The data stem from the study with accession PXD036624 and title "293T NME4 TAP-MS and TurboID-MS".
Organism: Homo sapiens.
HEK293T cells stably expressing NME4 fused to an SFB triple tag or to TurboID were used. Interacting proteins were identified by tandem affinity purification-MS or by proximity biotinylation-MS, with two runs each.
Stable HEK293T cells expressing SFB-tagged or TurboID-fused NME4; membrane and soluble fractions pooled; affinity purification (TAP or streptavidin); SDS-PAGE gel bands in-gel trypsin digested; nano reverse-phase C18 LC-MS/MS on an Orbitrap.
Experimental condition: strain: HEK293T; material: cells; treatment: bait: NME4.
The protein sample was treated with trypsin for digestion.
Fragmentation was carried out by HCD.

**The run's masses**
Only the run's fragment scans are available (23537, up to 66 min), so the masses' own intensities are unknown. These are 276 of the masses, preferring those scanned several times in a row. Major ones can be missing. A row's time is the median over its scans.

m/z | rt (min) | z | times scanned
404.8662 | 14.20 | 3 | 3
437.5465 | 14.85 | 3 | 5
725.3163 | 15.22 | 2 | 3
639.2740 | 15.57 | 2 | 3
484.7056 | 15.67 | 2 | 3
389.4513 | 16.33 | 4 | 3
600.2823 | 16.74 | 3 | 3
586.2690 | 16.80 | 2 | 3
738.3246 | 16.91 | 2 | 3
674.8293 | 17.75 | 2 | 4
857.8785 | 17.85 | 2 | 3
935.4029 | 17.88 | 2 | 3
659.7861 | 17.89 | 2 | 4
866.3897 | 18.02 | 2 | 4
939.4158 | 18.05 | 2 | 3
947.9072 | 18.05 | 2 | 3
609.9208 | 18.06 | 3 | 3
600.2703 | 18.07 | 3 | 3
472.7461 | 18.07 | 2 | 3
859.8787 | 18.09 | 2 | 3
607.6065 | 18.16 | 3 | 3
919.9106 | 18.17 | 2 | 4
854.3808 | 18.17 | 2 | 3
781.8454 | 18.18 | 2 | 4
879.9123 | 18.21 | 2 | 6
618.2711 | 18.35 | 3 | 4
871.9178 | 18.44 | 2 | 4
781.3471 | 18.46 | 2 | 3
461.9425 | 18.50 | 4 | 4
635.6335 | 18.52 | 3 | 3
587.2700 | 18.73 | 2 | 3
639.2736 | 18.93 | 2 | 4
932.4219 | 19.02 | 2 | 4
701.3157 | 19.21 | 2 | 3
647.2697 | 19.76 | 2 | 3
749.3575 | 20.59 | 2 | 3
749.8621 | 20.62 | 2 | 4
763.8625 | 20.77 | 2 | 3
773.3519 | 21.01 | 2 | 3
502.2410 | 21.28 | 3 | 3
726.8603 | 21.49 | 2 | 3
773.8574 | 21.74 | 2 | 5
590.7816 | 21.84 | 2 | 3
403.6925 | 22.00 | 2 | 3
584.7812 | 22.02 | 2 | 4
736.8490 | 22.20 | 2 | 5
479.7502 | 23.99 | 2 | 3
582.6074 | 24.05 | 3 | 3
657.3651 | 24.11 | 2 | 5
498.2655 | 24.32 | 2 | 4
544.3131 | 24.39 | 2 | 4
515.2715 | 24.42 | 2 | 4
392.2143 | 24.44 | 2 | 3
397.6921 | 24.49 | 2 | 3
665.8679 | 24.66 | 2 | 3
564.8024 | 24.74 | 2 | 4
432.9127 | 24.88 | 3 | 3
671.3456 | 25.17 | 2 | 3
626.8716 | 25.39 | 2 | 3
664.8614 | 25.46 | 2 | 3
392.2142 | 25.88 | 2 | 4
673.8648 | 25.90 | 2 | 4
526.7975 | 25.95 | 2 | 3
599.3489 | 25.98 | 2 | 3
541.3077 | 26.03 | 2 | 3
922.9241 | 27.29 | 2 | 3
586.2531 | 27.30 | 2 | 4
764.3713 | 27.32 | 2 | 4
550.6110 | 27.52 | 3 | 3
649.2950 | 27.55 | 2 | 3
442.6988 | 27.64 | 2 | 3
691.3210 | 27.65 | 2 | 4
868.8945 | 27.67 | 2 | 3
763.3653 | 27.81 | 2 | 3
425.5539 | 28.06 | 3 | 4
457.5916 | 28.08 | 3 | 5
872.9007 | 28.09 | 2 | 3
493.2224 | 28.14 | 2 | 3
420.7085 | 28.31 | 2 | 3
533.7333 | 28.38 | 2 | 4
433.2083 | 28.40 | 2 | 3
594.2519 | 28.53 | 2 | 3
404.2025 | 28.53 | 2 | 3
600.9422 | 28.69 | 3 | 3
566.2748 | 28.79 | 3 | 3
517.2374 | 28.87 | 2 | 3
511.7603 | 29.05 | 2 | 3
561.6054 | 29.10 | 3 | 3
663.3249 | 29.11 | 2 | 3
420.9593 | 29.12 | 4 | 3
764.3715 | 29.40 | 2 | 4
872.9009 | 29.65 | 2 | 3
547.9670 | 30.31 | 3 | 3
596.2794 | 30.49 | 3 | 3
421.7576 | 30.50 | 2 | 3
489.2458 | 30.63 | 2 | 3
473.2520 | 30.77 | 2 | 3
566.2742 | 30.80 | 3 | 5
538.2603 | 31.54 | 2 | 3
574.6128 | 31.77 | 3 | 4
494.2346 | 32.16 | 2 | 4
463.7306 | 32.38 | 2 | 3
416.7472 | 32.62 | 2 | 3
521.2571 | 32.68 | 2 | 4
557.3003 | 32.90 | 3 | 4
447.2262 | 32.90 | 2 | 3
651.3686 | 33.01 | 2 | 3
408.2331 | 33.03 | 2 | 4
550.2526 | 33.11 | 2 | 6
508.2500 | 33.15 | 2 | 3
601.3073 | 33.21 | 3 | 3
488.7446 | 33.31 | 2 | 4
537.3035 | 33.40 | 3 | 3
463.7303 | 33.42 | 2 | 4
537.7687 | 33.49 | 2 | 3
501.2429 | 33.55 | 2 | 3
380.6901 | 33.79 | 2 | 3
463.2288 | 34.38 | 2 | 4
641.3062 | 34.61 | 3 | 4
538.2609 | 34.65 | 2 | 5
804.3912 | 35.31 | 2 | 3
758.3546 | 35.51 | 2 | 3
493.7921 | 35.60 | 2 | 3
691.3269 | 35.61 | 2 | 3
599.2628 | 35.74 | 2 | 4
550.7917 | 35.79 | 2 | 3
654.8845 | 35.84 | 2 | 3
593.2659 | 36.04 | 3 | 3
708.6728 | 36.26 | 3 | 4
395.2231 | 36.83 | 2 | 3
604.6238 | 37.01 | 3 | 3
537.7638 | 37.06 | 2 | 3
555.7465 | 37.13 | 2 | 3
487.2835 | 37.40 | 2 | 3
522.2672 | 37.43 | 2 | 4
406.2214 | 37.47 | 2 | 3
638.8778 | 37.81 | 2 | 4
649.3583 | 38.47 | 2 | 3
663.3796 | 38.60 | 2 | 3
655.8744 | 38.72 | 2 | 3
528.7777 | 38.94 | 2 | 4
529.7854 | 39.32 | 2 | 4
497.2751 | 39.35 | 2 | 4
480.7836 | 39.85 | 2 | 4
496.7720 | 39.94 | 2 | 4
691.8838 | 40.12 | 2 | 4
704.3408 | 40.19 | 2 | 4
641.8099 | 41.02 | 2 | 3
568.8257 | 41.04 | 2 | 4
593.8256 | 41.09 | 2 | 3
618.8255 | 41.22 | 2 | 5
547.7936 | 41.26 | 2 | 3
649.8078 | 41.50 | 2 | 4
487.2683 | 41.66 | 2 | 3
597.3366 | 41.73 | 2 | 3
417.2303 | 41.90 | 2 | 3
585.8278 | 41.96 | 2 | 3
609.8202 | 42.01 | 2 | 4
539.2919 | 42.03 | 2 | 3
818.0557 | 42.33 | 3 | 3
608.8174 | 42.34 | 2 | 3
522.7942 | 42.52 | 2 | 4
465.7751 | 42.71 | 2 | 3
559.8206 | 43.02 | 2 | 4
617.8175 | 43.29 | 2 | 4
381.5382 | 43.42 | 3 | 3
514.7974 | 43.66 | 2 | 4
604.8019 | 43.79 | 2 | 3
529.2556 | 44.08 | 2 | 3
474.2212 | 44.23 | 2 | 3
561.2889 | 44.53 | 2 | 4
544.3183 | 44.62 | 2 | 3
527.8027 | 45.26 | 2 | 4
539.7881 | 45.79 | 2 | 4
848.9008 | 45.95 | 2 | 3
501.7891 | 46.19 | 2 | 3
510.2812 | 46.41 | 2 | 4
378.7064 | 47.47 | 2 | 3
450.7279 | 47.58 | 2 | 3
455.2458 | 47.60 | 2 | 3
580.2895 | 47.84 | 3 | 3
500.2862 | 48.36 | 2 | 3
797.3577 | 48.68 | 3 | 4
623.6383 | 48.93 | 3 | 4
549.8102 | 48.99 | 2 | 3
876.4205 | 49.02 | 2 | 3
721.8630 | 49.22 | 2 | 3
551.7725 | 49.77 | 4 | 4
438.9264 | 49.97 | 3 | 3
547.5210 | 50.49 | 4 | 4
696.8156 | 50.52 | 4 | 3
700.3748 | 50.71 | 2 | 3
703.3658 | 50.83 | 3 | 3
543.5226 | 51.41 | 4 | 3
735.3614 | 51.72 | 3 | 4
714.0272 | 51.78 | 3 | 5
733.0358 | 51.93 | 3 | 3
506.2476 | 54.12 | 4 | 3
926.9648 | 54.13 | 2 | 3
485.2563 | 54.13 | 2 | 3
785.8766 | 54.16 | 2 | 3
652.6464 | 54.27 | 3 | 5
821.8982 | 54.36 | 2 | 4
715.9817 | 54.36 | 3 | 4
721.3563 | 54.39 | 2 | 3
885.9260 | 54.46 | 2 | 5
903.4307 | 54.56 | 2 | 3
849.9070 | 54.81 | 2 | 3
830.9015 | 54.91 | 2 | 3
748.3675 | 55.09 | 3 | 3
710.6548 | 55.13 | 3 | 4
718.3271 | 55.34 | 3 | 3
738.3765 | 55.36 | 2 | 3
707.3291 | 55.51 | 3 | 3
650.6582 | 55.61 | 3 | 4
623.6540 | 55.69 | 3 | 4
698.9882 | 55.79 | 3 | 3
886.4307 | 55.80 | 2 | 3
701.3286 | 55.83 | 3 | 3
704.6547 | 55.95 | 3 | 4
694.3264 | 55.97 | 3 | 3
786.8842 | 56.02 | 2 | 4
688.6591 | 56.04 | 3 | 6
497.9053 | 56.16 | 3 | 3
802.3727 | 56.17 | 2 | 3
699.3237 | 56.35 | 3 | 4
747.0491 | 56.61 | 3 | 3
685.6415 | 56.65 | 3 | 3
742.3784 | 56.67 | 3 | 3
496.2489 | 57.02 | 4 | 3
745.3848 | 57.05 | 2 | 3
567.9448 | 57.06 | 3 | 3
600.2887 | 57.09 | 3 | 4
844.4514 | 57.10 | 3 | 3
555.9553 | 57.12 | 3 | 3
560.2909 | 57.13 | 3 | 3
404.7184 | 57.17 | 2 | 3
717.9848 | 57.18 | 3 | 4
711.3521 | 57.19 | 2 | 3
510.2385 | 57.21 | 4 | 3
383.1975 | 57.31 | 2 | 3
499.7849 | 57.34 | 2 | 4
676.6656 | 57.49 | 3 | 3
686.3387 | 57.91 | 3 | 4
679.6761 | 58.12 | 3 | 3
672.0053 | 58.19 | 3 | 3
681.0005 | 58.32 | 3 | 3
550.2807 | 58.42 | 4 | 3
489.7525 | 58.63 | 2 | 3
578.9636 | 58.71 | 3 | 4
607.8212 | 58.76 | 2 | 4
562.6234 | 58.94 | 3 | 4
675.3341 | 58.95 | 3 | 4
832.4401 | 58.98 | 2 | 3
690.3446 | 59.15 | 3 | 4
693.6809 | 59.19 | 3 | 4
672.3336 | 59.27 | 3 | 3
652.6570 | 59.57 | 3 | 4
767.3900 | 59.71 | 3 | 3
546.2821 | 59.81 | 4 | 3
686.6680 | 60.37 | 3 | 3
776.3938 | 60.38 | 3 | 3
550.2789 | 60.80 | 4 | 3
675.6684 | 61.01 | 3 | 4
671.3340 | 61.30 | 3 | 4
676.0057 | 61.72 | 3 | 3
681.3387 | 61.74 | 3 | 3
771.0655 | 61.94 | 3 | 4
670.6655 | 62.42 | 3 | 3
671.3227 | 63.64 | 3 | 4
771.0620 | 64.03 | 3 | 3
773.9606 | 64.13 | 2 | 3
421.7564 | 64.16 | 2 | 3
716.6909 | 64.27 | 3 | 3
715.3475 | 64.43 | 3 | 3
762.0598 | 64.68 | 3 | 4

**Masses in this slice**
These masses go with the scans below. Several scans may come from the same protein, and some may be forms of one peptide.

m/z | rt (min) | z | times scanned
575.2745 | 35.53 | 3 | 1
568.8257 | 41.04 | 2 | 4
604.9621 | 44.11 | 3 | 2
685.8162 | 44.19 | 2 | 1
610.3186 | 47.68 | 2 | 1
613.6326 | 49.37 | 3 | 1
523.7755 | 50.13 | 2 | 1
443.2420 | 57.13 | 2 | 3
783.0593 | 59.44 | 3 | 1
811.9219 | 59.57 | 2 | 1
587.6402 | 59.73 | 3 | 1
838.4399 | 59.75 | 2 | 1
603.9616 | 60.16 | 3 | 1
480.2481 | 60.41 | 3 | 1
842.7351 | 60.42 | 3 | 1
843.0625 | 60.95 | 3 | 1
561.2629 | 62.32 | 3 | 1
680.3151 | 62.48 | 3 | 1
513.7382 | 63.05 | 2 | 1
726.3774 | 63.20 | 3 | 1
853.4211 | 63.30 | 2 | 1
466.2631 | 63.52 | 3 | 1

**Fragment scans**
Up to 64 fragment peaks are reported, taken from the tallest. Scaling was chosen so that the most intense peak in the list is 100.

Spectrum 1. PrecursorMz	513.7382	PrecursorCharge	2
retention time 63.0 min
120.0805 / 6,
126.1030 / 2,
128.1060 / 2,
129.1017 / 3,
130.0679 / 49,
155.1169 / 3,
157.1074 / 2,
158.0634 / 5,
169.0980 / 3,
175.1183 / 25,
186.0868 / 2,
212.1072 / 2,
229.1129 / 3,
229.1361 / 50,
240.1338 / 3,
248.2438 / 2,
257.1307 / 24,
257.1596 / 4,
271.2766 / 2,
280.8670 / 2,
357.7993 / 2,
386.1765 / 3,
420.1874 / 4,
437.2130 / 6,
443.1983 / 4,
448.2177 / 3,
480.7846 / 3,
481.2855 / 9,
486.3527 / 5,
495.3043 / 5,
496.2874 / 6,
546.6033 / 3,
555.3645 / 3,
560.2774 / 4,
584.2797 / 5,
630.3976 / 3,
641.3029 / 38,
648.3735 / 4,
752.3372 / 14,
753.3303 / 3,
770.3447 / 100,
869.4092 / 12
Fragment assignments:
- 175.1183: y1 +R
- 437.2130: y3 +FD
- 584.2797: y4 +F
- 641.3029: y5 +G
- 770.3447: y6 +E
- 869.4092: y7 +V
- 158.0634: b1 +(+26.02)-M
- 257.1307: b2 +V
- 386.1765: b3 +E
- 443.1983: b4 +G
- 157.1074: y1-H2O
- 420.1874: y3-NH3
- 752.3372: y6-H2O
- 130.0679: a1
- 229.1361: a2
- 120.0805: imm. F
Match: (+26.02)-MVEGFFDR (0.85)
Source protein: Glutamate dehydrogenase 1, mitochondrial (GLUD1, P00367) (or a close relative)

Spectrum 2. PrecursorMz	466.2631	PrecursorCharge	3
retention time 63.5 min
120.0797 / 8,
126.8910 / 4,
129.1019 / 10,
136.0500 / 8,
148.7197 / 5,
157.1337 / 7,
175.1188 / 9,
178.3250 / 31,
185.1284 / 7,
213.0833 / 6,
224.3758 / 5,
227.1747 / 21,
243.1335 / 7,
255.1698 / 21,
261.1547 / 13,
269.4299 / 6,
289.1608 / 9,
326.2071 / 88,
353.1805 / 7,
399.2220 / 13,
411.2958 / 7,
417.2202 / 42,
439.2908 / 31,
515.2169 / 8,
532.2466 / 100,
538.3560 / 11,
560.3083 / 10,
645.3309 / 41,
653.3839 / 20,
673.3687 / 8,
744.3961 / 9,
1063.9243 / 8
Fragment assignments:
- 175.1188: y1 +R
- 289.1608: y2 +N
- 417.2202: y3 +Q
- 532.2466: y4 +D
- 645.3309: y5 +I
- 744.3961: y6 +V
- 255.1698: b2 +(+42.01)-LV
- 326.2071: b3 +A
- 439.2908: b4 +I
- 538.3560: b5 +V
- 653.3839: b6 +D
- 515.2169: y4-NH3
- 227.1747: a2
- 411.2958: a4
- 157.1337: internal AI-CO
- 185.1284: internal AI
- 399.2220: internal AIVD
Match: (+42.01)-LVAIVDVIDQNR (0.90)
Source protein: Large ribosomal subunit protein eL14 (RPL14, P50914)

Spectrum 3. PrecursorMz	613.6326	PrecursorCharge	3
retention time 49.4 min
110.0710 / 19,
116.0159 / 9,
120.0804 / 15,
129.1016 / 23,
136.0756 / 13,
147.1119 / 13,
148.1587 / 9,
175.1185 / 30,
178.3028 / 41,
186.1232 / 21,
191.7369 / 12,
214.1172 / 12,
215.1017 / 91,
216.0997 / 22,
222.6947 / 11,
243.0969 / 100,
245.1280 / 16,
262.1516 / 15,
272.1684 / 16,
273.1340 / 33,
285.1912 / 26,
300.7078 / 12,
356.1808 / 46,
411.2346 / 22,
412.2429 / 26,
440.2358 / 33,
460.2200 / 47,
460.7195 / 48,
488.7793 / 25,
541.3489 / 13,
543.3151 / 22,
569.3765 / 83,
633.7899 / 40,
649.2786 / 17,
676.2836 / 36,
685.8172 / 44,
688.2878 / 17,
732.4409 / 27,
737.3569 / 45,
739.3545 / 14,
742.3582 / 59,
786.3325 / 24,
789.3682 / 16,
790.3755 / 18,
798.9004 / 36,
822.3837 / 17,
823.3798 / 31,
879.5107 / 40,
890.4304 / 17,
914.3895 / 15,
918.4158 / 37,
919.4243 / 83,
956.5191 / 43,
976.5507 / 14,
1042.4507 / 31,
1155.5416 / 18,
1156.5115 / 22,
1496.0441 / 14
Fragment assignments:
- 175.1185: y1 +R
- 262.1516: y2 +S
- 649.2786: y5 +EEE
- 786.3325: y6 +H
- 914.3895: y7 +Q
- 1042.4507: y8 +Q
- 1155.5416: y9 +L
- 685.8172: y11 2+ +SQ
- 742.3582: y12 2+ +L
- 798.9004: y13 2+ +L
- 243.0969: b2 +(+26.02)-SE
- 356.1808: b3 +L
- 789.3682: b13 2+
- 633.7899: y10-NH3 2+
- 215.1017: a2
- 110.0710: imm. H
Match: (+26.02)-SELLSQLQQHEEESR (0.75)
Source protein: Small ribosomal subunit protein mS31 (MRPS31, Q92665), if the peptide is right

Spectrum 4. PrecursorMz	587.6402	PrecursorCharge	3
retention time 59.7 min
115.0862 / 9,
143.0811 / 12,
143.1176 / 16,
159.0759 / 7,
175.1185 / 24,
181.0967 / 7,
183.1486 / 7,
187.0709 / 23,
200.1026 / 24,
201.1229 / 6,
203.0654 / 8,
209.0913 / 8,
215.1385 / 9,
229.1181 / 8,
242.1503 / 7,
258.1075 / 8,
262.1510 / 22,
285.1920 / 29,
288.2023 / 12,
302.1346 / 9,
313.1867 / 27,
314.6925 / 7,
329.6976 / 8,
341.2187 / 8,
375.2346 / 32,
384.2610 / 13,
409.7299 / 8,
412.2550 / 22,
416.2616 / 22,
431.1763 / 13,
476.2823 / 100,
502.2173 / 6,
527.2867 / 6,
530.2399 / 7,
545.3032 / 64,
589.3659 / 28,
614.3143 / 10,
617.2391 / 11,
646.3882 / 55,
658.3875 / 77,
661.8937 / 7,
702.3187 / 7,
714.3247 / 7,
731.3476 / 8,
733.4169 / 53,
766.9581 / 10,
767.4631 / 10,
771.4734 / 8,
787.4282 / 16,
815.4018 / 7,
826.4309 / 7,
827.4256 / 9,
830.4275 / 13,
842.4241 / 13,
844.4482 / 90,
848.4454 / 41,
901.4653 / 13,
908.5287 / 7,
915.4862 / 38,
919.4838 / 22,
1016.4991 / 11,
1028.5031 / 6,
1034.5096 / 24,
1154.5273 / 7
Fragment assignments:
- 175.1185: y1 +R
- 262.1510: y2 +S
- 375.2346: y3 +L
- 476.2823: y4 +T
- 589.3659: y5 +L
- 646.3882: y6 +G
- 733.4169: y7 +S
- 848.4454: y8 +D
- 919.4838: y9 +A
- 1034.5096: y10 +D
- 143.0811: b2 +AA
- 200.1026: b3 +G
- 313.1867: b4 +L
- 412.2550: b5 +V
- 614.3143: b7 +SD
- 842.4241: b9 +LD
- 314.6925: y6-H2O 2+
- 830.4275: y8-H2O
- 901.4653: y9-H2O
- 1016.4991: y10-H2O
- 1154.5273: b13-H2O
- 115.0862: a2
- 285.1920: a4
- 384.2610: a5
- 159.0759: internal DA-CO
- 187.0709: internal DA
- 201.1229: internal LS
- 203.0654: internal SD
- 215.1385: internal LT
- 229.1181: internal DL
- 242.1503: internal AGL
- 302.1346: internal VSD
- 341.2187: internal AGLV
- 431.1763: internal SDLD
Match: AAGLVSDLDADSGLTLSR (0.99)
Source protein: Threonine--tRNA ligase, mitochondrial (TARS2, Q9BW92)

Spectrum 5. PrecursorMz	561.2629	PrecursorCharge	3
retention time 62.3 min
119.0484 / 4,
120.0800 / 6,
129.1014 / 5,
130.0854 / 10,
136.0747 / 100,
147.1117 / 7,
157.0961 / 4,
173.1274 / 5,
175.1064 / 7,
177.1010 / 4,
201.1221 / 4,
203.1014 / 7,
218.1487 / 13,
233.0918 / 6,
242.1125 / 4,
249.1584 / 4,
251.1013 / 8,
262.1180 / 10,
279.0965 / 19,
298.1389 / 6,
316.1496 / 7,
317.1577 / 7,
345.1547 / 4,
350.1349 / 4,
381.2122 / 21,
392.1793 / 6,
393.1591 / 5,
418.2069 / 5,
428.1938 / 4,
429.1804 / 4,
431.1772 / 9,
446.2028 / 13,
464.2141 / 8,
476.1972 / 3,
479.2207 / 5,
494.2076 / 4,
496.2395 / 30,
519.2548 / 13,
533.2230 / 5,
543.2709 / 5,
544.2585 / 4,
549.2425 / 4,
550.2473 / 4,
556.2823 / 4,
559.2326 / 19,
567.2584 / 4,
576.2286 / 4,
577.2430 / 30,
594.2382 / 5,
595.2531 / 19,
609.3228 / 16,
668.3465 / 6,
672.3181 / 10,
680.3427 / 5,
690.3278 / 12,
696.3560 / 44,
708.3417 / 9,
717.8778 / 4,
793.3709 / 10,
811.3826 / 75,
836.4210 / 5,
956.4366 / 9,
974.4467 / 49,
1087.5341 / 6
Fragment assignments:
- 147.1117: y1 +K
- 218.1487: y2 +A
- 381.2122: y3 +Y
- 496.2395: y4 +D
- 609.3228: y5 +L
- 696.3560: y6 +S
- 811.3826: y7 +D
- 974.4467: y8 +Y
- 1087.5341: y9 +I
- 203.1014: b2 +TT
- 464.2141: b5 +GFG
- 595.2531: b6 +M
- 708.3417: b7 +I
- 129.1014: y1-H2O
- 130.0854: y1-NH3
- 201.1221: y2-NH3
- 793.3709: y7-H2O
- 956.4366: y8-H2O
- 242.1125: b3-H2O
- 446.2028: b5-H2O
- 577.2430: b6-H2O
- 690.3278: b7-H2O
- 175.1064: a2
- 567.2584: a6
- 680.3427: a7
- 251.1013: internal YD-CO
- 262.1180: internal GFG
- 279.0965: internal YD
- 298.1389: internal DSL-H2O
- 316.1496: internal DSL
- 350.1349: internal DYA
- 392.1793: internal IYD
- 393.1591: internal GFGM
- 431.1772: internal DSLD
- 120.0800: imm. F
- 136.0747: imm. Y
Match: TTGFGMIYDSLDYAK (0.99)
Source protein: Small ribosomal subunit protein eS24 (RPS24, P62847)

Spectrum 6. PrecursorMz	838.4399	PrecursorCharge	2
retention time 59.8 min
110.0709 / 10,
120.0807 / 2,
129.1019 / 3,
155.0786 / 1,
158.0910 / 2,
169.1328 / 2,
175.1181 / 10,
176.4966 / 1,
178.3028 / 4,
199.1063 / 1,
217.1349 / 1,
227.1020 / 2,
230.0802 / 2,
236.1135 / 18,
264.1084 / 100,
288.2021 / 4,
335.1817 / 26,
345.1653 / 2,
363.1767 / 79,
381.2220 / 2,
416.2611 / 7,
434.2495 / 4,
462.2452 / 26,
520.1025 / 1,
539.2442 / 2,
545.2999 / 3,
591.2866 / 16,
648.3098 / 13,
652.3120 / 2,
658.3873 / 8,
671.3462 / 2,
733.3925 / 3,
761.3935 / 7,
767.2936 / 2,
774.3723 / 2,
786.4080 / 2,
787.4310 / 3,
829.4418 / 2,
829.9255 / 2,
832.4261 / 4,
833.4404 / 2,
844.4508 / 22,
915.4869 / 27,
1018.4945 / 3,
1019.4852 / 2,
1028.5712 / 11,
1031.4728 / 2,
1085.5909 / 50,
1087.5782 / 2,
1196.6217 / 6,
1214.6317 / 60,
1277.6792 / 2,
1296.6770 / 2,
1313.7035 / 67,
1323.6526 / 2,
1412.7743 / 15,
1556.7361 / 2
Fragment assignments: no ion series assigned
Match: unassigned

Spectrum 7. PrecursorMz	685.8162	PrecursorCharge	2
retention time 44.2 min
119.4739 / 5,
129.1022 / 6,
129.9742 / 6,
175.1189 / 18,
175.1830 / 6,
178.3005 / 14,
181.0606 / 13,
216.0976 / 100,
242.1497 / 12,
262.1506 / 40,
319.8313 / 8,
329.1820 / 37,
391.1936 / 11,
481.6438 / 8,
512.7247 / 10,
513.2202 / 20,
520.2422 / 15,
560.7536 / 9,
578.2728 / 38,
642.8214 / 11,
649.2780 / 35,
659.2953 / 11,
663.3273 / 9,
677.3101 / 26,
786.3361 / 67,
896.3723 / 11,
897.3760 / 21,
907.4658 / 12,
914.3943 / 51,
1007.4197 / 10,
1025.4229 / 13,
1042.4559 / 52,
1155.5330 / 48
Fragment assignments:
- 175.1189: y1 +R
- 262.1506: y2 +S
- 391.1936: y3 +E
- 649.2780: y5 +EE
- 786.3361: y6 +H
- 914.3943: y7 +Q
- 1042.4559: y8 +Q
- 1155.5330: y9 +L
- 578.2728: y9 2+
- 216.0976: b2 +SQ
- 329.1820: b3 +L
- 897.3760: y7-NH3
- 1025.4229: y8-NH3
- 512.7247: y8-H2O 2+
- 513.2202: y8-NH3 2+
- 677.3101: parent-NH3 2+
- 242.1497: internal QL
Match: SQLQQHEEESR (0.99)
Source protein: Small ribosomal subunit protein mS31 (MRPS31, Q92665)

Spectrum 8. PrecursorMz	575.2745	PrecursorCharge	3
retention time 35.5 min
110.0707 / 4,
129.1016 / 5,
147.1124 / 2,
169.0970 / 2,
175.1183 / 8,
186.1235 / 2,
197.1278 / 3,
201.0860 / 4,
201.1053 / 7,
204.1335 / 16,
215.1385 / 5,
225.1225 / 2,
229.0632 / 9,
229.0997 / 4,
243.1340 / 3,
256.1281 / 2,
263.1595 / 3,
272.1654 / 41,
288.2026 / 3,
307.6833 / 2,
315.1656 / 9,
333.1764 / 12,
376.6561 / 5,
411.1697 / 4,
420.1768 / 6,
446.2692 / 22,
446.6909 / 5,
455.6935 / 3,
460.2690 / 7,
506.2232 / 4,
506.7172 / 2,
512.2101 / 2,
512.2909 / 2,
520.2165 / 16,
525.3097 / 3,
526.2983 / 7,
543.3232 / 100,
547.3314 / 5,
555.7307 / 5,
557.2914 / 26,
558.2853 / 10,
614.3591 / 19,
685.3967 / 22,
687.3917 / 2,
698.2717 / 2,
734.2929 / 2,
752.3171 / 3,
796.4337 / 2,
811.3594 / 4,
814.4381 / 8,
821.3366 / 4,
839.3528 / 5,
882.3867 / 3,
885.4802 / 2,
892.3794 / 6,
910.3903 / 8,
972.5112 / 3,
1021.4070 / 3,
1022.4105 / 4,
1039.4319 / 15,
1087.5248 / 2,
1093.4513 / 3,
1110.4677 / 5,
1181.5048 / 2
Fragment assignments:
- 175.1183: y1 +R
- 288.2026: y2 +L
- 446.2692: y4 +SA
- 543.3232: y5 +P
- 272.1654: y5 2+
- 614.3591: y6 +A
- 307.6833: y6 2+
- 1022.4105: b8
- 525.3097: y5-H2O
- 526.2983: y5-NH3
- 263.1595: y5-H2O 2+
- 169.0970: internal AP
- 256.1281: internal SAP
Match: ESQETNWFSAPSALR selected as M+1 (0.90)
Source protein: Serine/threonine-protein phosphatase 2A regulatory subunit B'' subunit gamma (PPP2R3C, Q969Q6)

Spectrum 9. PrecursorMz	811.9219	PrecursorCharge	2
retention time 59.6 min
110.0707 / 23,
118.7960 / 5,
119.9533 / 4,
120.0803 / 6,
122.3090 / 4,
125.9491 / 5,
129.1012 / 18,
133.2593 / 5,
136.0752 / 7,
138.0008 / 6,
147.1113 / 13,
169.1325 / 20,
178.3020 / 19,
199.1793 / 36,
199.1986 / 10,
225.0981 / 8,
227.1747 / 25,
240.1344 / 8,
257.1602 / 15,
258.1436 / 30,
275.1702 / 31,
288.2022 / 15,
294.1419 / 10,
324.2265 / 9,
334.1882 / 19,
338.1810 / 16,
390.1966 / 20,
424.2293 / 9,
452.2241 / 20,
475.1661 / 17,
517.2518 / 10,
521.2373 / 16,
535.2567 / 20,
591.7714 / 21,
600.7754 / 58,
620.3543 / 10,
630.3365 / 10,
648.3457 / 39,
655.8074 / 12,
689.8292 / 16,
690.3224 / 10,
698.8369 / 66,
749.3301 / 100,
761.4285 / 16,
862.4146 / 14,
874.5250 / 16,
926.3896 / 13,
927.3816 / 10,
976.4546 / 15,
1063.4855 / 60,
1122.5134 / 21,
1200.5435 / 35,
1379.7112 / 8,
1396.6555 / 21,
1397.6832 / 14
Fragment assignments:
- 147.1113: y1 +K
- 275.1702: y2 +Q
- 390.1966: y3 +D
- 521.2373: y4 +M
- 749.3301: y6 +PM
- 862.4146: y7 +I
- 976.4546: y8 +N
- 1063.4855: y9 +S
- 1200.5435: y10 +H
- 600.7754: y10 2+
- 1396.6555: y12 +PV
- 698.8369: y12 2+
- 227.1747: b2 +IL
- 324.2265: b3 +P
- 761.4285: b7
- 129.1012: y1-H2O
- 257.1602: y2-H2O
- 258.1436: y2-NH3
- 591.7714: y10-H2O 2+
- 689.8292: y12-H2O 2+
- 690.3224: y12-NH3 2+
- 199.1793: a2
- 225.0981: internal HS
- 334.1882: internal PVH
- 452.2241: internal HSNI
- 475.1661: internal PMMD
- 535.2567: internal PVHSN
- 648.3457: internal PVHSNI
- 110.0707: imm. H
Match: ILPVHSNIPMMDQK (0.99)
Source protein: ATP-dependent RNA helicase DHX30 (DHX30, Q7L2E3)

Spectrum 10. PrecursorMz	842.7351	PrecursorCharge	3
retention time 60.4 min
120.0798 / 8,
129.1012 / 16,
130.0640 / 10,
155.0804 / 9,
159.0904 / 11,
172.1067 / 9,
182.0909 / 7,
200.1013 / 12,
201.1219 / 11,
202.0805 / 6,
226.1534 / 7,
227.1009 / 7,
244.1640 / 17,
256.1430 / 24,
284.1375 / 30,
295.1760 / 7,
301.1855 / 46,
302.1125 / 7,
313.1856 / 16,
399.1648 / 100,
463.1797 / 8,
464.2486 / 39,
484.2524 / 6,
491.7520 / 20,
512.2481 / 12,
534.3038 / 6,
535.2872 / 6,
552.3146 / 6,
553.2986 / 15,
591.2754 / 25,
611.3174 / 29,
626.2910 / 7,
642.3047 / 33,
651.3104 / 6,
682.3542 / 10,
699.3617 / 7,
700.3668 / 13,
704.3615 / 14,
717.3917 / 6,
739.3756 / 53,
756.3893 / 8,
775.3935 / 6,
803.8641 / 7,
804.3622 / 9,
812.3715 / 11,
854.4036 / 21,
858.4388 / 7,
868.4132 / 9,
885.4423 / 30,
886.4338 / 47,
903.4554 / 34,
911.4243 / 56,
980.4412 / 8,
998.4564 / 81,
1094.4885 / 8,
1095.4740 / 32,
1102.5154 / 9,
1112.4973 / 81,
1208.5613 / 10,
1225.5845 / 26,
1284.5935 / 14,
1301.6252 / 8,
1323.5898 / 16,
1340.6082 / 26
Fragment assignments:
- 244.1640: y2 +PK
- 301.1855: y3 +G
- 464.2486: y4 +Y
- 611.3174: y5 +F
- 682.3542: y6 +A
- 739.3756: y7 +G
- 854.4036: y8 +D
- 911.4243: y9 +G
- 998.4564: y10 +S
- 1112.4973: y11 +N
- 1225.5845: y12 +L
- 1340.6082: y13 +D
- 812.3715: y15 2+ +PW
- 200.1013: b2 +QA
- 313.1856: b3 +L
- 717.3917: b6 +KEF
- 903.4554: b8 +GE
- 651.3104: b11 2+ +PWD
- 129.1012: y1-H2O
- 226.1534: y2-H2O
- 980.4412: y10-H2O
- 1094.4885: y11-H2O
- 1095.4740: y11-NH3
- 1208.5613: y12-NH3
- 1323.5898: y13-NH3
- 803.8641: y15-NH3 2+
- 182.0909: b2-H2O
- 295.1760: b3-H2O
- 552.3146: b5-H2O
- 553.2986: b5-NH3
- 700.3668: b6-NH3
- 885.4423: b8-H2O
- 886.4338: b8-NH3
- 491.7520: b9-H2O 2+
- 1284.5935: b11-NH3
- 642.3047: b11-H2O 2+
- 172.1067: a2
- 155.0804: internal GP
- 202.0805: internal NS
- 227.1009: internal EP
- 256.1430: internal PW-CO
- 284.1375: internal PW
- 302.1125: internal WD
- 399.1648: internal PWD
- 463.1797: internal EFGE
- 512.2481: internal PWDL
- 626.2910: internal PWDLN
- 120.0798: imm. F
- 159.0904: imm. W
- 804.3622: y15-NH3 2+ isotope
Match: QALKEFGEPWDLNSGDGAFYGPK (0.99)
Source protein: Threonine--tRNA ligase, mitochondrial (TARS2, Q9BW92)

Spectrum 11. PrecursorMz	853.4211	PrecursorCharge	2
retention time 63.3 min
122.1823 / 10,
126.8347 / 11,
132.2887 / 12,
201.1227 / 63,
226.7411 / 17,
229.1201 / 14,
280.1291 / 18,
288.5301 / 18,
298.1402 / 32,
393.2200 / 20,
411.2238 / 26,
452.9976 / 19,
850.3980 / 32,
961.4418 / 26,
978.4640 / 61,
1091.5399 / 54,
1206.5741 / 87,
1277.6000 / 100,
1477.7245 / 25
Fragment assignments:
- 393.2200: y3 +AFR
- 850.3980: y7
- 978.4640: y8 +Q
- 1091.5399: y9 +L
- 1206.5741: y10 +D
- 1277.6000: y11 +A
- 1477.7245: y13 +SL
- 229.1201: b2 +EV
- 961.4418: y8-NH3
- 298.1402: b3-H2O
- 411.2238: b4-H2O
- 201.1227: a2
Match: EVSLADLQNDEVAFR (0.99)
Source protein: Small ribosomal subunit protein eS1 (RPS3A, P61247)

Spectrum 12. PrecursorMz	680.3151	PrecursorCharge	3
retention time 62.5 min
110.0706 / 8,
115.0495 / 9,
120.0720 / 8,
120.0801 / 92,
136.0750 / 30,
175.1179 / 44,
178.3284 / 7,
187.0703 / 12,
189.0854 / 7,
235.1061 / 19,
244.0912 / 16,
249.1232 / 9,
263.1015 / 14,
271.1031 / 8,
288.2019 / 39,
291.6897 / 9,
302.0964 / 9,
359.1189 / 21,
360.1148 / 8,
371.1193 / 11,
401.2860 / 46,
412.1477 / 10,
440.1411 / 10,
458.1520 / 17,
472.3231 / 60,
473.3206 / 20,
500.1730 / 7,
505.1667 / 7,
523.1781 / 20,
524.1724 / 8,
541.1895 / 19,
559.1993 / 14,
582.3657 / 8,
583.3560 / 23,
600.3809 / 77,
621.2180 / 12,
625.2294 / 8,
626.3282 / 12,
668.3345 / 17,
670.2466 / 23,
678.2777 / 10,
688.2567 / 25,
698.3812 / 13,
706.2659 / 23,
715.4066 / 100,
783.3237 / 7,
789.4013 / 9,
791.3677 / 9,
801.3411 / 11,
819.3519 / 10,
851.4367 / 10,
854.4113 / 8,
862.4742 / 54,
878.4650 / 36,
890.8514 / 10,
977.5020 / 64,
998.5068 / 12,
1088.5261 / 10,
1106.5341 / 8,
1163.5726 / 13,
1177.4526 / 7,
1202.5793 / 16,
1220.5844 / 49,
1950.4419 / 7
Fragment assignments:
- 175.1179: y1 +R
- 288.2019: y2 +L
- 401.2860: y3 +L
- 472.3231: y4 +A
- 600.3809: y5 +Q
- 715.4066: y6 +D
- 862.4742: y7 +F
- 977.5020: y8 +D
- 1106.5341: y9 +E
- 1163.5726: y10 +G
- 1220.5844: y11 +G
- 189.0854: b2 +ST
- 458.1520: b5 +N(-17.03)GD
- 559.1993: b6 +T
- 706.2659: b7 +F
- 819.3519: b8 +L
- 1177.4526: b12
- 583.3560: y5-NH3
- 698.3812: y6-NH3
- 1088.5261: y9-H2O
- 1202.5793: y11-H2O
- 440.1411: b5-H2O
- 541.1895: b6-H2O
- 688.2567: b7-H2O
- 801.3411: b8-H2O
- 115.0495: internal GG
- 187.0703: internal GE
- 235.1061: internal DF-CO
- 244.0912: internal DQ
- 249.1232: internal TF
- 263.1015: internal DF
- 302.0964: internal GED
- 359.1189: internal GGED
- 371.1193: internal TN(-17.03)GD
- 120.0801: imm. F
Match: STN(-17.03)GDTFLGGEDFDQALLR (0.70)
Source protein: Stress-70 protein, mitochondrial (HSPA9, P38646), if the peptide is right

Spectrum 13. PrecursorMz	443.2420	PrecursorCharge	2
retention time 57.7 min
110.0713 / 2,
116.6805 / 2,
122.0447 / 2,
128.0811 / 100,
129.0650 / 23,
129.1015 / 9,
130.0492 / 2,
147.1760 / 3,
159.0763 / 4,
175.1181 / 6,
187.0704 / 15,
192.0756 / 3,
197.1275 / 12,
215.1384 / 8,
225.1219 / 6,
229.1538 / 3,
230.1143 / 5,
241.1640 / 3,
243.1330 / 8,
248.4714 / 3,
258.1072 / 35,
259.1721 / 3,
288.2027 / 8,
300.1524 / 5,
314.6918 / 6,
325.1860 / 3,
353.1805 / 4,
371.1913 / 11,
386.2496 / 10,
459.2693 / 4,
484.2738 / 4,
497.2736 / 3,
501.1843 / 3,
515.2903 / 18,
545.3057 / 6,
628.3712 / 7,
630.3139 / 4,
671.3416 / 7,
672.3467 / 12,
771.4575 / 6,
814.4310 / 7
Fragment assignments:
- 175.1181: y1 +R
- 386.2496: y3 +KT(-18.01)
- 515.2903: y4 +E
- 628.3712: y5 +L
- 314.6918: y5 2+
- 258.1072: b2 +QE
- 371.1913: b3 +L
- 353.1805: b3-H2O
- 230.1143: a2
Match: QELEKT(-18.01)R (0.85)
Source protein: Myosin-9 (MYH9, P35579) (or a close relative)

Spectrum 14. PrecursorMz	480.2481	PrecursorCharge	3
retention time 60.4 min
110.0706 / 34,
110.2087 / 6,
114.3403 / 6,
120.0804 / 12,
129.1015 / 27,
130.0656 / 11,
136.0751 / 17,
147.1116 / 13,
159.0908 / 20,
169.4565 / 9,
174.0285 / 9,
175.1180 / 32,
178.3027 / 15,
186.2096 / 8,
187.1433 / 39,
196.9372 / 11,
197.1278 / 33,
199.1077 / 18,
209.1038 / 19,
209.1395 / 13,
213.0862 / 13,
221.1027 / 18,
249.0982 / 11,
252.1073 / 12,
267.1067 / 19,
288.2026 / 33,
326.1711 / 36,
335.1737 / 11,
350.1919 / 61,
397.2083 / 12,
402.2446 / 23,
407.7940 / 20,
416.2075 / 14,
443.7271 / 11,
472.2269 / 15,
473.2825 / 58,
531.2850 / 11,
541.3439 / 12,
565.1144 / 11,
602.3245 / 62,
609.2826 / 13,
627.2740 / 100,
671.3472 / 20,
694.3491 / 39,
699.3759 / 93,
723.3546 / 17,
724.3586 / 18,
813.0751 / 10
Fragment assignments:
- 175.1180: y1 +R
- 402.2446: y3 +VQ
- 473.2825: y4 +A
- 602.3245: y5 +E
- 699.3759: y6 +P
- 350.1919: y6 2+
- 197.1278: b2 +(+26.02)-LG
- 326.1711: b3 +E
- 627.2740: b5 +WD
- 397.2083: internal PEAV
- 159.0908: imm. W
Match: (+26.02)-LGEWDLPEAVQR (0.90)
Source protein: Threonine--tRNA ligase, mitochondrial (TARS2, Q9BW92)

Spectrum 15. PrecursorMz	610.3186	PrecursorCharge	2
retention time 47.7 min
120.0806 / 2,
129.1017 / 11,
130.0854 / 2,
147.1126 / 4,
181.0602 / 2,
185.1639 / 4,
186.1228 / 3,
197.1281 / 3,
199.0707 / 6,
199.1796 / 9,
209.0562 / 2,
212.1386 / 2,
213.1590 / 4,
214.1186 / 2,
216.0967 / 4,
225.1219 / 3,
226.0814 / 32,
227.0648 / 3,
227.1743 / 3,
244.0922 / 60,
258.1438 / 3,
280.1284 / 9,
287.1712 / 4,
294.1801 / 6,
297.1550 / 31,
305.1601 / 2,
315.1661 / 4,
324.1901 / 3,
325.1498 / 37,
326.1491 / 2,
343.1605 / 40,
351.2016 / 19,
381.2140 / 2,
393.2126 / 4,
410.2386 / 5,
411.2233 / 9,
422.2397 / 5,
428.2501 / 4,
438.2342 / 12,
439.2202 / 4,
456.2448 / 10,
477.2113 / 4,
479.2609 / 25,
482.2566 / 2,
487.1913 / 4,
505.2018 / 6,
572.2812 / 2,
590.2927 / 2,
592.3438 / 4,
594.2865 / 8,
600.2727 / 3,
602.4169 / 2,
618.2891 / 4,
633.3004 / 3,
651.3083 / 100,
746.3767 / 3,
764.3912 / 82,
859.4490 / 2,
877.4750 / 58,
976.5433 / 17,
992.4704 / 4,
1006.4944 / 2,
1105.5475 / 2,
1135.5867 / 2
Fragment assignments:
- 147.1126: y1 +K
- 294.1801: y2 +F
- 351.2016: y3 +G
- 422.2397: y4 +A
- 479.2609: y5 +G
- 594.2865: y6 +D
- 651.3083: y7 +G
- 764.3912: y8 +I
- 877.4750: y9 +L
- 976.5433: y10 +V
- 244.0922: b2 +EN
- 343.1605: b3 +V
- 456.2448: b4 +L
- 129.1017: y1-H2O
- 130.0854: y1-NH3
- 633.3004: y7-H2O
- 746.3767: y8-H2O
- 226.0814: b2-H2O
- 227.0648: b2-NH3
- 325.1498: b3-H2O
- 438.2342: b4-H2O
- 439.2202: b4-NH3
- 216.0967: a2
- 315.1661: a3
- 428.2501: a4
- 185.1639: internal VL-CO
- 186.1228: internal NV-CO
- 199.1796: internal LI-CO
- 213.1590: internal VL
- 214.1186: internal NV
- 227.1743: internal LI
- 120.0806: imm. F
Match: ENVLIGDGAGFK (0.99)
Source protein: Medium-chain specific acyl-CoA dehydrogenase, mitochondrial (ACADM, P11310)

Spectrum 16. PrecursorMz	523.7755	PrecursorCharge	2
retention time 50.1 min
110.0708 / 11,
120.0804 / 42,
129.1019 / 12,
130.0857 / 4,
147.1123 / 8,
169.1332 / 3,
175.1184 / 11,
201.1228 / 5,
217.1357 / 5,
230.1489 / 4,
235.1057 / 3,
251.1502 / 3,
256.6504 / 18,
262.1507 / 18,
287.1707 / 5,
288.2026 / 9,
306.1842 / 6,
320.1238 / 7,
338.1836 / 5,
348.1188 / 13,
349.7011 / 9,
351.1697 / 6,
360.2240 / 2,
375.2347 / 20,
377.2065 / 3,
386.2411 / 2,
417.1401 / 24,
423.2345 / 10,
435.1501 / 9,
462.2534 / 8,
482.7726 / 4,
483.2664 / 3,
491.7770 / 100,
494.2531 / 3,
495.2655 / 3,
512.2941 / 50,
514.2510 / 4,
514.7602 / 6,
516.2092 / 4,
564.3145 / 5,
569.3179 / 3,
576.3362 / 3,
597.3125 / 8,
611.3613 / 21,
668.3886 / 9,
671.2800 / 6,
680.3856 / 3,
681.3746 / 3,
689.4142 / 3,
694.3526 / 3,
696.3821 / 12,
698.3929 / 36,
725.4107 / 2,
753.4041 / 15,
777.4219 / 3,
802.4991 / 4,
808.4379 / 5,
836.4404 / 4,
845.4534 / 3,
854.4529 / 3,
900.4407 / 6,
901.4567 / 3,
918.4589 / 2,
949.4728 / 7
Fragment assignments: no ion series assigned
Match: none found

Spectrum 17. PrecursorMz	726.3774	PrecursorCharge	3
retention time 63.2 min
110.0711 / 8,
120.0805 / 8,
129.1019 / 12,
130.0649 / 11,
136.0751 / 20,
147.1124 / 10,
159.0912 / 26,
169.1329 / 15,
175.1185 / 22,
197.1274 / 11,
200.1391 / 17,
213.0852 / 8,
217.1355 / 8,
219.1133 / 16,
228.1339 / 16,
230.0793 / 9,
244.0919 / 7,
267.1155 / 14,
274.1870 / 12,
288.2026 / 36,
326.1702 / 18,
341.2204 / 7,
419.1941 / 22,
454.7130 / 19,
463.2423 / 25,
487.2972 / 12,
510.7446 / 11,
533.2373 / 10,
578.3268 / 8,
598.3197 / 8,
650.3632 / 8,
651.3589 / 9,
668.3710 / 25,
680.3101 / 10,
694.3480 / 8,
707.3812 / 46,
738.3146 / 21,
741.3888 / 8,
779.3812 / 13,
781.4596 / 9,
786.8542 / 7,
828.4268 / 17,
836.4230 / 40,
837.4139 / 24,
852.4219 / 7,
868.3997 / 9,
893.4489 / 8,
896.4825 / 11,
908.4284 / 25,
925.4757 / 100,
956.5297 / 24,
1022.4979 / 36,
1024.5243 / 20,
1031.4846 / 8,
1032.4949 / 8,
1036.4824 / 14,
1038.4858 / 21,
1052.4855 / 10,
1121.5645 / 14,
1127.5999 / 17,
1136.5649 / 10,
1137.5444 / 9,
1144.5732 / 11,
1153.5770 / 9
Fragment assignments:
- 147.1124: y1 +K
- 197.1274: y3 2+ +FV
- 578.3268: y5 +NA
- 741.3888: y6 +Y
- 828.4268: y7 +S
- 925.4757: y8 +P
- 463.2423: y8 2+
- 228.1339: b2 +NI
- 341.2204: b3 +I
- 668.3710: b6 +QQA
- 781.4596: b7 +I
- 896.4825: b8 +D
- 1024.5243: b10 +AG
- 1153.5770: b11 +E
- 129.1019: y1-H2O
- 650.3632: b6-H2O
- 1136.5649: b11-NH3
- 200.1391: a2
- 244.0919: internal DAG
- 326.1702: internal EVP
- 533.2373: internal PSYNA
- 120.0805: imm. F
- 136.0751: imm. Y
Match: NIIQQAIDAGEVPSYNAFVK (0.99)
Source protein: DnaJ homolog subfamily C member 9 (DNAJC9, Q8WXX5)
Probably mixed in: YM(+15.99)SSGPVVAM(+15.99)VWEGYNVVR (3+, m/z 726.01): y1 175.1185, y2 274.1870, y4 487.2972, y6 707.3812, b7 738.3146, y7 836.4230, y8 1022.4979, y9 1121.5645

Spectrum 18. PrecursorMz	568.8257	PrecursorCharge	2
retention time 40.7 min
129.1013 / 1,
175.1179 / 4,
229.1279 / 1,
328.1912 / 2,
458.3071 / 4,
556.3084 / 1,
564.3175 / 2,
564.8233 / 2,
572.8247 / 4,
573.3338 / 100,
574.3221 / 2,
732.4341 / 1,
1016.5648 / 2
Fragment assignments: no ion series assigned
Match: unassigned

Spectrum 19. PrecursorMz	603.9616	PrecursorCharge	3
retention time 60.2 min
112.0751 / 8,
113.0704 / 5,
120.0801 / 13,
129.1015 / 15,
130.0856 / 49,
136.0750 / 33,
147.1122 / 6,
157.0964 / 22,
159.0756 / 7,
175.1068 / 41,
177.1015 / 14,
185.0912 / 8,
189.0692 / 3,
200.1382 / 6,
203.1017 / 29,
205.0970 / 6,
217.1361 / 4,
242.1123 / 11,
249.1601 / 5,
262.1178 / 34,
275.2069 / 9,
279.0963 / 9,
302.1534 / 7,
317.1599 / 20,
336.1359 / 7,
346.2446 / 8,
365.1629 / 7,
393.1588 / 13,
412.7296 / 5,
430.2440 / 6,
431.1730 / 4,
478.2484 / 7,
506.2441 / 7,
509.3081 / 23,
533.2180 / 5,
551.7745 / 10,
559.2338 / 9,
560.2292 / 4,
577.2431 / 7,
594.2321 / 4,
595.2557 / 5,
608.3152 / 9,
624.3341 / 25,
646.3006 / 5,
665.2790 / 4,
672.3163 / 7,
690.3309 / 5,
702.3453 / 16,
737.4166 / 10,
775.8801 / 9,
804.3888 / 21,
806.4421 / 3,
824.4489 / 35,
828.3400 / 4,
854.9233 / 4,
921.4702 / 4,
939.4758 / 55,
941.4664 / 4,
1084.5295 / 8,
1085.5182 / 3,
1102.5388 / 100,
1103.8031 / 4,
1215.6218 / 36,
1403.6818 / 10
Relative to scan 5, the neutral mass is about 128.10 Da heavier. Recurring here: scan 5's b2, b6 and y1. Moved by the same mass: scan 5's y2 to 346.2446 (y3 here), y3 to 509.3081 (y4 here), y4 to 624.3341 (y5 here), y5 to 737.4166 (y6 here), y6 to 824.4489 (y7 here).
Fragment assignments:
- 147.1122: y1 +K
- 275.2069: y2 +K
- 346.2446: y3 +A
- 509.3081: y4 +Y
- 624.3341: y5 +D
- 737.4166: y6 +L
- 824.4489: y7 +S
- 412.7296: y7 2+
- 939.4758: y8 +D
- 1102.5388: y9 +Y
- 551.7745: y9 2+
- 1215.6218: y10 +I
- 608.3152: y10 2+
- 1403.6818: y12 +GM
- 702.3453: y12 2+
- 775.8801: y13 2+ +F
- 804.3888: y14 2+ +G
- 203.1017: b2 +TT
- 595.2557: b6
- 129.1015: y1-H2O
- 130.0856: y1-NH3
- 806.4421: y7-H2O
- 921.4702: y8-H2O
- 1084.5295: y9-H2O
- 1085.5182: y9-NH3
- 185.0912: b2-H2O
- 242.1123: b3-H2O
- 577.2431: b6-H2O
- 690.3309: b7-H2O
- 175.1068: a2
- 159.0756: internal TG
- 177.1015: internal GF-CO
- 189.0692: internal GM
- 200.1382: internal AK
- 205.0970: internal GF
- 262.1178: internal GFG
- 279.0963: internal YD
- 302.1534: internal GMI
- 336.1359: internal FGM
- 393.1588: internal GFGM
- 431.1730: internal DSLD
- 120.0801: imm. F
- 136.0750: imm. Y
Match: TTGFGMIYDSLDYAKK (0.99)
Source protein: Small ribosomal subunit protein eS24 (RPS24, P62847)

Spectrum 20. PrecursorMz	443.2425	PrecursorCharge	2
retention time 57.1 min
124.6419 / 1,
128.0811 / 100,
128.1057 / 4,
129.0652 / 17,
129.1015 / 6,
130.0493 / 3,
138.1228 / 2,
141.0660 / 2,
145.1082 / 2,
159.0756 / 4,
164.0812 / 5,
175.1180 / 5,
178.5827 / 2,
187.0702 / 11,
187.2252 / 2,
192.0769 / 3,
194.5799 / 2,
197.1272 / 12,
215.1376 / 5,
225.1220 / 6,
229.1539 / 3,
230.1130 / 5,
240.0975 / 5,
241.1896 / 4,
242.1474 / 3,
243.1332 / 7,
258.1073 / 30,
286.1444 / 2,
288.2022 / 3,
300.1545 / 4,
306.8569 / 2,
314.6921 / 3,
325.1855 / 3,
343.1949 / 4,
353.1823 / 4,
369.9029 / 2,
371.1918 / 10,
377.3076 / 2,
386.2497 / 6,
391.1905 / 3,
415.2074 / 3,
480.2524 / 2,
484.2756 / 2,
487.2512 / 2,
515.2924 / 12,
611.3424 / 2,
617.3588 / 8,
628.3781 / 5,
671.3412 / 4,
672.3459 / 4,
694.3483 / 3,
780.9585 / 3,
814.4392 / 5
Same precursor as scan 13. The peaks in common include scan 13's b2, b3, y1, y3, y4, y5 and y5 2+.
Fragment assignments:
- 175.1180: y1 +R
- 386.2497: y3 +KT(-18.01)
- 515.2924: y4 +E
- 628.3781: y5 +L
- 314.6921: y5 2+
- 258.1073: b2 +QE
- 371.1918: b3 +L
- 240.0975: b2-H2O
- 353.1823: b3-H2O
- 230.1130: a2
- 343.1949: a3
Match: QELEKT(-18.01)R (0.85)
Source protein: Myosin-9 (MYH9, P35579) (or a close relative)

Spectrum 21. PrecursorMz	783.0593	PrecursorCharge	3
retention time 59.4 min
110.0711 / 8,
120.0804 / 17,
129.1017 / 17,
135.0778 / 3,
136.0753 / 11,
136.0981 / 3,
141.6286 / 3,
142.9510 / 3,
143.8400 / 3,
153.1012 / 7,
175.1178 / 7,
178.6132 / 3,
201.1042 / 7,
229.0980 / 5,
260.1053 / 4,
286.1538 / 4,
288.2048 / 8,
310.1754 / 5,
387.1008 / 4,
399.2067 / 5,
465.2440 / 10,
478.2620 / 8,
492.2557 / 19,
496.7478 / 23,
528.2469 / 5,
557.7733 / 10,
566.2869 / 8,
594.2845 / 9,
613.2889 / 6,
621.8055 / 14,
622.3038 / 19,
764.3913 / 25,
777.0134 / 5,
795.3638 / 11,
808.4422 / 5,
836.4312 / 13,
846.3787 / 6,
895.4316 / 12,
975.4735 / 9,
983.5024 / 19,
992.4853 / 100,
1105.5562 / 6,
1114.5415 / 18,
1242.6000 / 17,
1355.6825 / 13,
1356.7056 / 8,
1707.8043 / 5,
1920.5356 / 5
Fragment assignments:
- 465.2440: y4
- 594.2845: y5 +E
- 764.3913: y7 +GL
- 895.4316: y8 +M
- 992.4853: y9 +P
- 496.7478: y9 2+
- 1105.5562: y10 +I
- 836.4312: b8
- 983.5024: b9 +F
- 492.2557: b9 2+
- 1114.5415: b10 +M
- 557.7733: b10 2+
- 1242.6000: b11 +Q
- 621.8055: b11 2+
- 1355.6825: b12 +I
- 129.1017: y1-H2O
- 613.2889: b11-NH3 2+
- 808.4422: a8
- 201.1042: internal PM-CO
- 229.0980: internal PM
- 260.1053: internal MQ
- 399.2067: internal IPMG
- 528.2469: internal PMGLE
- 110.0711: imm. H
- 120.0804: imm. F
- 622.3038: b11 2+ isotope
Match: SKLNHNAAFMQIPMGLEGNFK (0.90)
Source protein: Elongation factor G, mitochondrial (GFM1, Q96RP9)

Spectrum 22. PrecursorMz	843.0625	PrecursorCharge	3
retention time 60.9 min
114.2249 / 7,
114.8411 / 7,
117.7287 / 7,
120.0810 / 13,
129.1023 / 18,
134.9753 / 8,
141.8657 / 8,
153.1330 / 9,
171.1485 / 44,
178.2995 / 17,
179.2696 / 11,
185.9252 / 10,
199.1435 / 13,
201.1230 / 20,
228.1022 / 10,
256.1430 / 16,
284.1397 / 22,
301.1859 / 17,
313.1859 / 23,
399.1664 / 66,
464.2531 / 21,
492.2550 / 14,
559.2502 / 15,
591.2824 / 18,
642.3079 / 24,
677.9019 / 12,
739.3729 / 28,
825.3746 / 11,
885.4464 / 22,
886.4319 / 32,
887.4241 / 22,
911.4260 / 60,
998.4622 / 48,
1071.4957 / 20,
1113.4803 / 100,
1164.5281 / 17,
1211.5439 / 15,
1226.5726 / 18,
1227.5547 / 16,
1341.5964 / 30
Against scan 10, the neutral mass is about 0.98 Da heavier. Shared peaks include scan 10's b3, y3, y4, y7, y9 and y10. Moved by the same mass: that scan's y11 to 1113.4803, y12 to 1226.5726, y13 to 1341.5964.
Fragment assignments:
- 301.1859: y3 +GPK
- 464.2531: y4 +Y
- 739.3729: y7 +GAF
- 911.4260: y9 +GD
- 998.4622: y10 +S
- 1113.4803: y11 +N(+0.98)
- 1226.5726: y12 +L
- 1341.5964: y13 +D
- 1164.5281: y21 2+
- 313.1859: b3 +QAL
- 129.1023: y1-H2O
- 885.4464: b8-H2O
- 886.4319: b8-NH3
- 492.2550: b9-NH3 2+
- 642.3079: b11-H2O 2+
- 256.1430: internal PW-CO
- 284.1397: internal PW
- 399.1664: internal PWD
- 120.0810: imm. F
Match: QALKEFGEPWDLN(+0.98)SGDGAFYGPK (0.90)
Source protein: Threonine--tRNA ligase, mitochondrial (TARS2, Q9BW92)

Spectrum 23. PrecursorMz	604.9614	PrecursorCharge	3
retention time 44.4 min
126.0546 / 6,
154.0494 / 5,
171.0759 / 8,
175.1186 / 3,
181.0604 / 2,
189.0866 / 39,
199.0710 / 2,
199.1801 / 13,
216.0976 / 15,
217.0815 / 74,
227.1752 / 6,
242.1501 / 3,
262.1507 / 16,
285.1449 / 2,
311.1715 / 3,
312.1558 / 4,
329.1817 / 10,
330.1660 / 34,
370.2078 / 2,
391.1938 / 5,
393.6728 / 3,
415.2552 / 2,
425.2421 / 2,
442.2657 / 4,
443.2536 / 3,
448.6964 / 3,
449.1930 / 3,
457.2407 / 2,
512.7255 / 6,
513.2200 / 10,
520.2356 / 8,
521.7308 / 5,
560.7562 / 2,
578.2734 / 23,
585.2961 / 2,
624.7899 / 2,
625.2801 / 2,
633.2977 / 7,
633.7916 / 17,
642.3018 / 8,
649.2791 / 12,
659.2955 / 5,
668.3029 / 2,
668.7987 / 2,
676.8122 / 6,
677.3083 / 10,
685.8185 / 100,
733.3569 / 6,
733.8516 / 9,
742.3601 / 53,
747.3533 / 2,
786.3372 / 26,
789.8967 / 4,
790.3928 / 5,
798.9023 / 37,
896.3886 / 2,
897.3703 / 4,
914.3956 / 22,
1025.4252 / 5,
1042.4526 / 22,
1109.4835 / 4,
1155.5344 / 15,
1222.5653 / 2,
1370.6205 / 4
Compared with scan 7, this peptide measures about 442.24 Da heavier. Recurring here: scan 7's y2, y3, y5, y6, y7, y8, y9 and y9 2+.
Fragment assignments:
- 175.1186: y1 +R
- 262.1507: y2 +S
- 391.1938: y3 +E
- 520.2356: y4 +E
- 649.2791: y5 +E
- 786.3372: y6 +H
- 393.6728: y6 2+
- 914.3956: y7 +Q
- 1042.4526: y8 +Q
- 521.7308: y8 2+
- 1155.5344: y9 +L
- 578.2734: y9 2+
- 642.3018: y10 2+ +Q
- 1370.6205: y11 +S
- 685.8185: y11 2+
- 742.3601: y12 2+ +L
- 798.9023: y13 2+ +L
- 217.0815: b2 +SE
- 330.1660: b3 +L
- 443.2536: b4 +L
- 896.3886: y7-H2O
- 897.3703: y7-NH3
- 448.6964: y7-H2O 2+
- 449.1930: y7-NH3 2+
- 1025.4252: y8-NH3
- 512.7255: y8-H2O 2+
- 513.2200: y8-NH3 2+
- 633.2977: y10-H2O 2+
- 633.7916: y10-NH3 2+
- 676.8122: y11-H2O 2+
- 677.3083: y11-NH3 2+
- 733.3569: y12-H2O 2+
- 733.8516: y12-NH3 2+
- 789.8967: y13-H2O 2+
- 790.3928: y13-NH3 2+
- 199.0710: b2-H2O
- 312.1558: b3-H2O
- 425.2421: b4-H2O
- 189.0866: a2
- 415.2552: a4
- 199.1801: internal LL-CO
- 216.0976: internal SQ
- 227.1752: internal LL
- 242.1501: internal QL
- 311.1715: internal LSQ-H2O
- 329.1817: internal LSQ
- 370.2078: internal QLQ
- 442.2657: internal LLSQ
- 457.2407: internal SQLQ
Match: SELLSQLQQHEEESR (0.99)
Source protein: Small ribosomal subunit protein mS31 (MRPS31, Q92665)

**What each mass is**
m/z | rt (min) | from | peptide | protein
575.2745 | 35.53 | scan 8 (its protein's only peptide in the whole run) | ESQETNWFSAPSALR selected as M+1 | PPP2R3C (rests on one peptide)
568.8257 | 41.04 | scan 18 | unlabelled | -
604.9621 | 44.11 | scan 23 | SELLSQLQQHEEESR | MRPS31
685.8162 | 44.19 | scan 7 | SQLQQHEEESR | MRPS31
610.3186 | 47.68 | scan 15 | ENVLIGDGAGFK | ACADM
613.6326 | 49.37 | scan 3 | (+26.02)-SELLSQLQQHEEESR (uncertain) | MRPS31, if the peptide is right
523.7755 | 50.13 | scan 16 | unlabelled | -
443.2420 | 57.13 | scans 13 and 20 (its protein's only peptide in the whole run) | QELEKT(-18.01)R | MYH9 (or a close relative) (rests on one peptide)
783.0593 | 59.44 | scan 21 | SKLNHNAAFMQIPMGLEGNFK | GFM1
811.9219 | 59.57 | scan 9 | ILPVHSNIPMMDQK | DHX30
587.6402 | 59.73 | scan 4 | AAGLVSDLDADSGLTLSR | TARS2
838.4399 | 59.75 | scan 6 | unlabelled | -
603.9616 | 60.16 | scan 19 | TTGFGMIYDSLDYAKK | RPS24
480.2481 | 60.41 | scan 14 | (+26.02)-LGEWDLPEAVQR | TARS2
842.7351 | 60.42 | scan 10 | QALKEFGEPWDLNSGDGAFYGPK | TARS2
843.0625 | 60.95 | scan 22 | QALKEFGEPWDLN(+0.98)SGDGAFYGPK | TARS2
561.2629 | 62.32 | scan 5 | TTGFGMIYDSLDYAK | RPS24
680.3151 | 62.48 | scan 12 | STN(-17.03)GDTFLGGEDFDQALLR (uncertain) | HSPA9, if the peptide is right
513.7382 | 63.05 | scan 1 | (+26.02)-MVEGFFDR | GLUD1 (or a close relative)
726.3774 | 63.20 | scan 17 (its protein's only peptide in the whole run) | NIIQQAIDAGEVPSYNAFVK | DNAJC9 (rests on one peptide)
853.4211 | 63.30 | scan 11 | EVSLADLQNDEVAFR | RPS3A
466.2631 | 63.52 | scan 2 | (+42.01)-LVAIVDVIDQNR | RPL14

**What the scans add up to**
- Scans 4, 10, 14 and 22: 3 peptides of Threonine--tRNA ligase, mitochondrial (TARS2, Q9BW92). These scans cover residues 517-539, 638-655 and 691-702 of its 718 residues.
- Scans 5 and 19: 2 peptides of Small ribosomal subunit protein eS24 (RPS24, P62847). These scans cover residues 69-84 of its 133 residues.
- Scans 7 and 23: 2 peptides of Small ribosomal subunit protein mS31 (MRPS31, Q92665). These scans cover residues 175-189 of its 395 residues. Scan 3 may belong here too.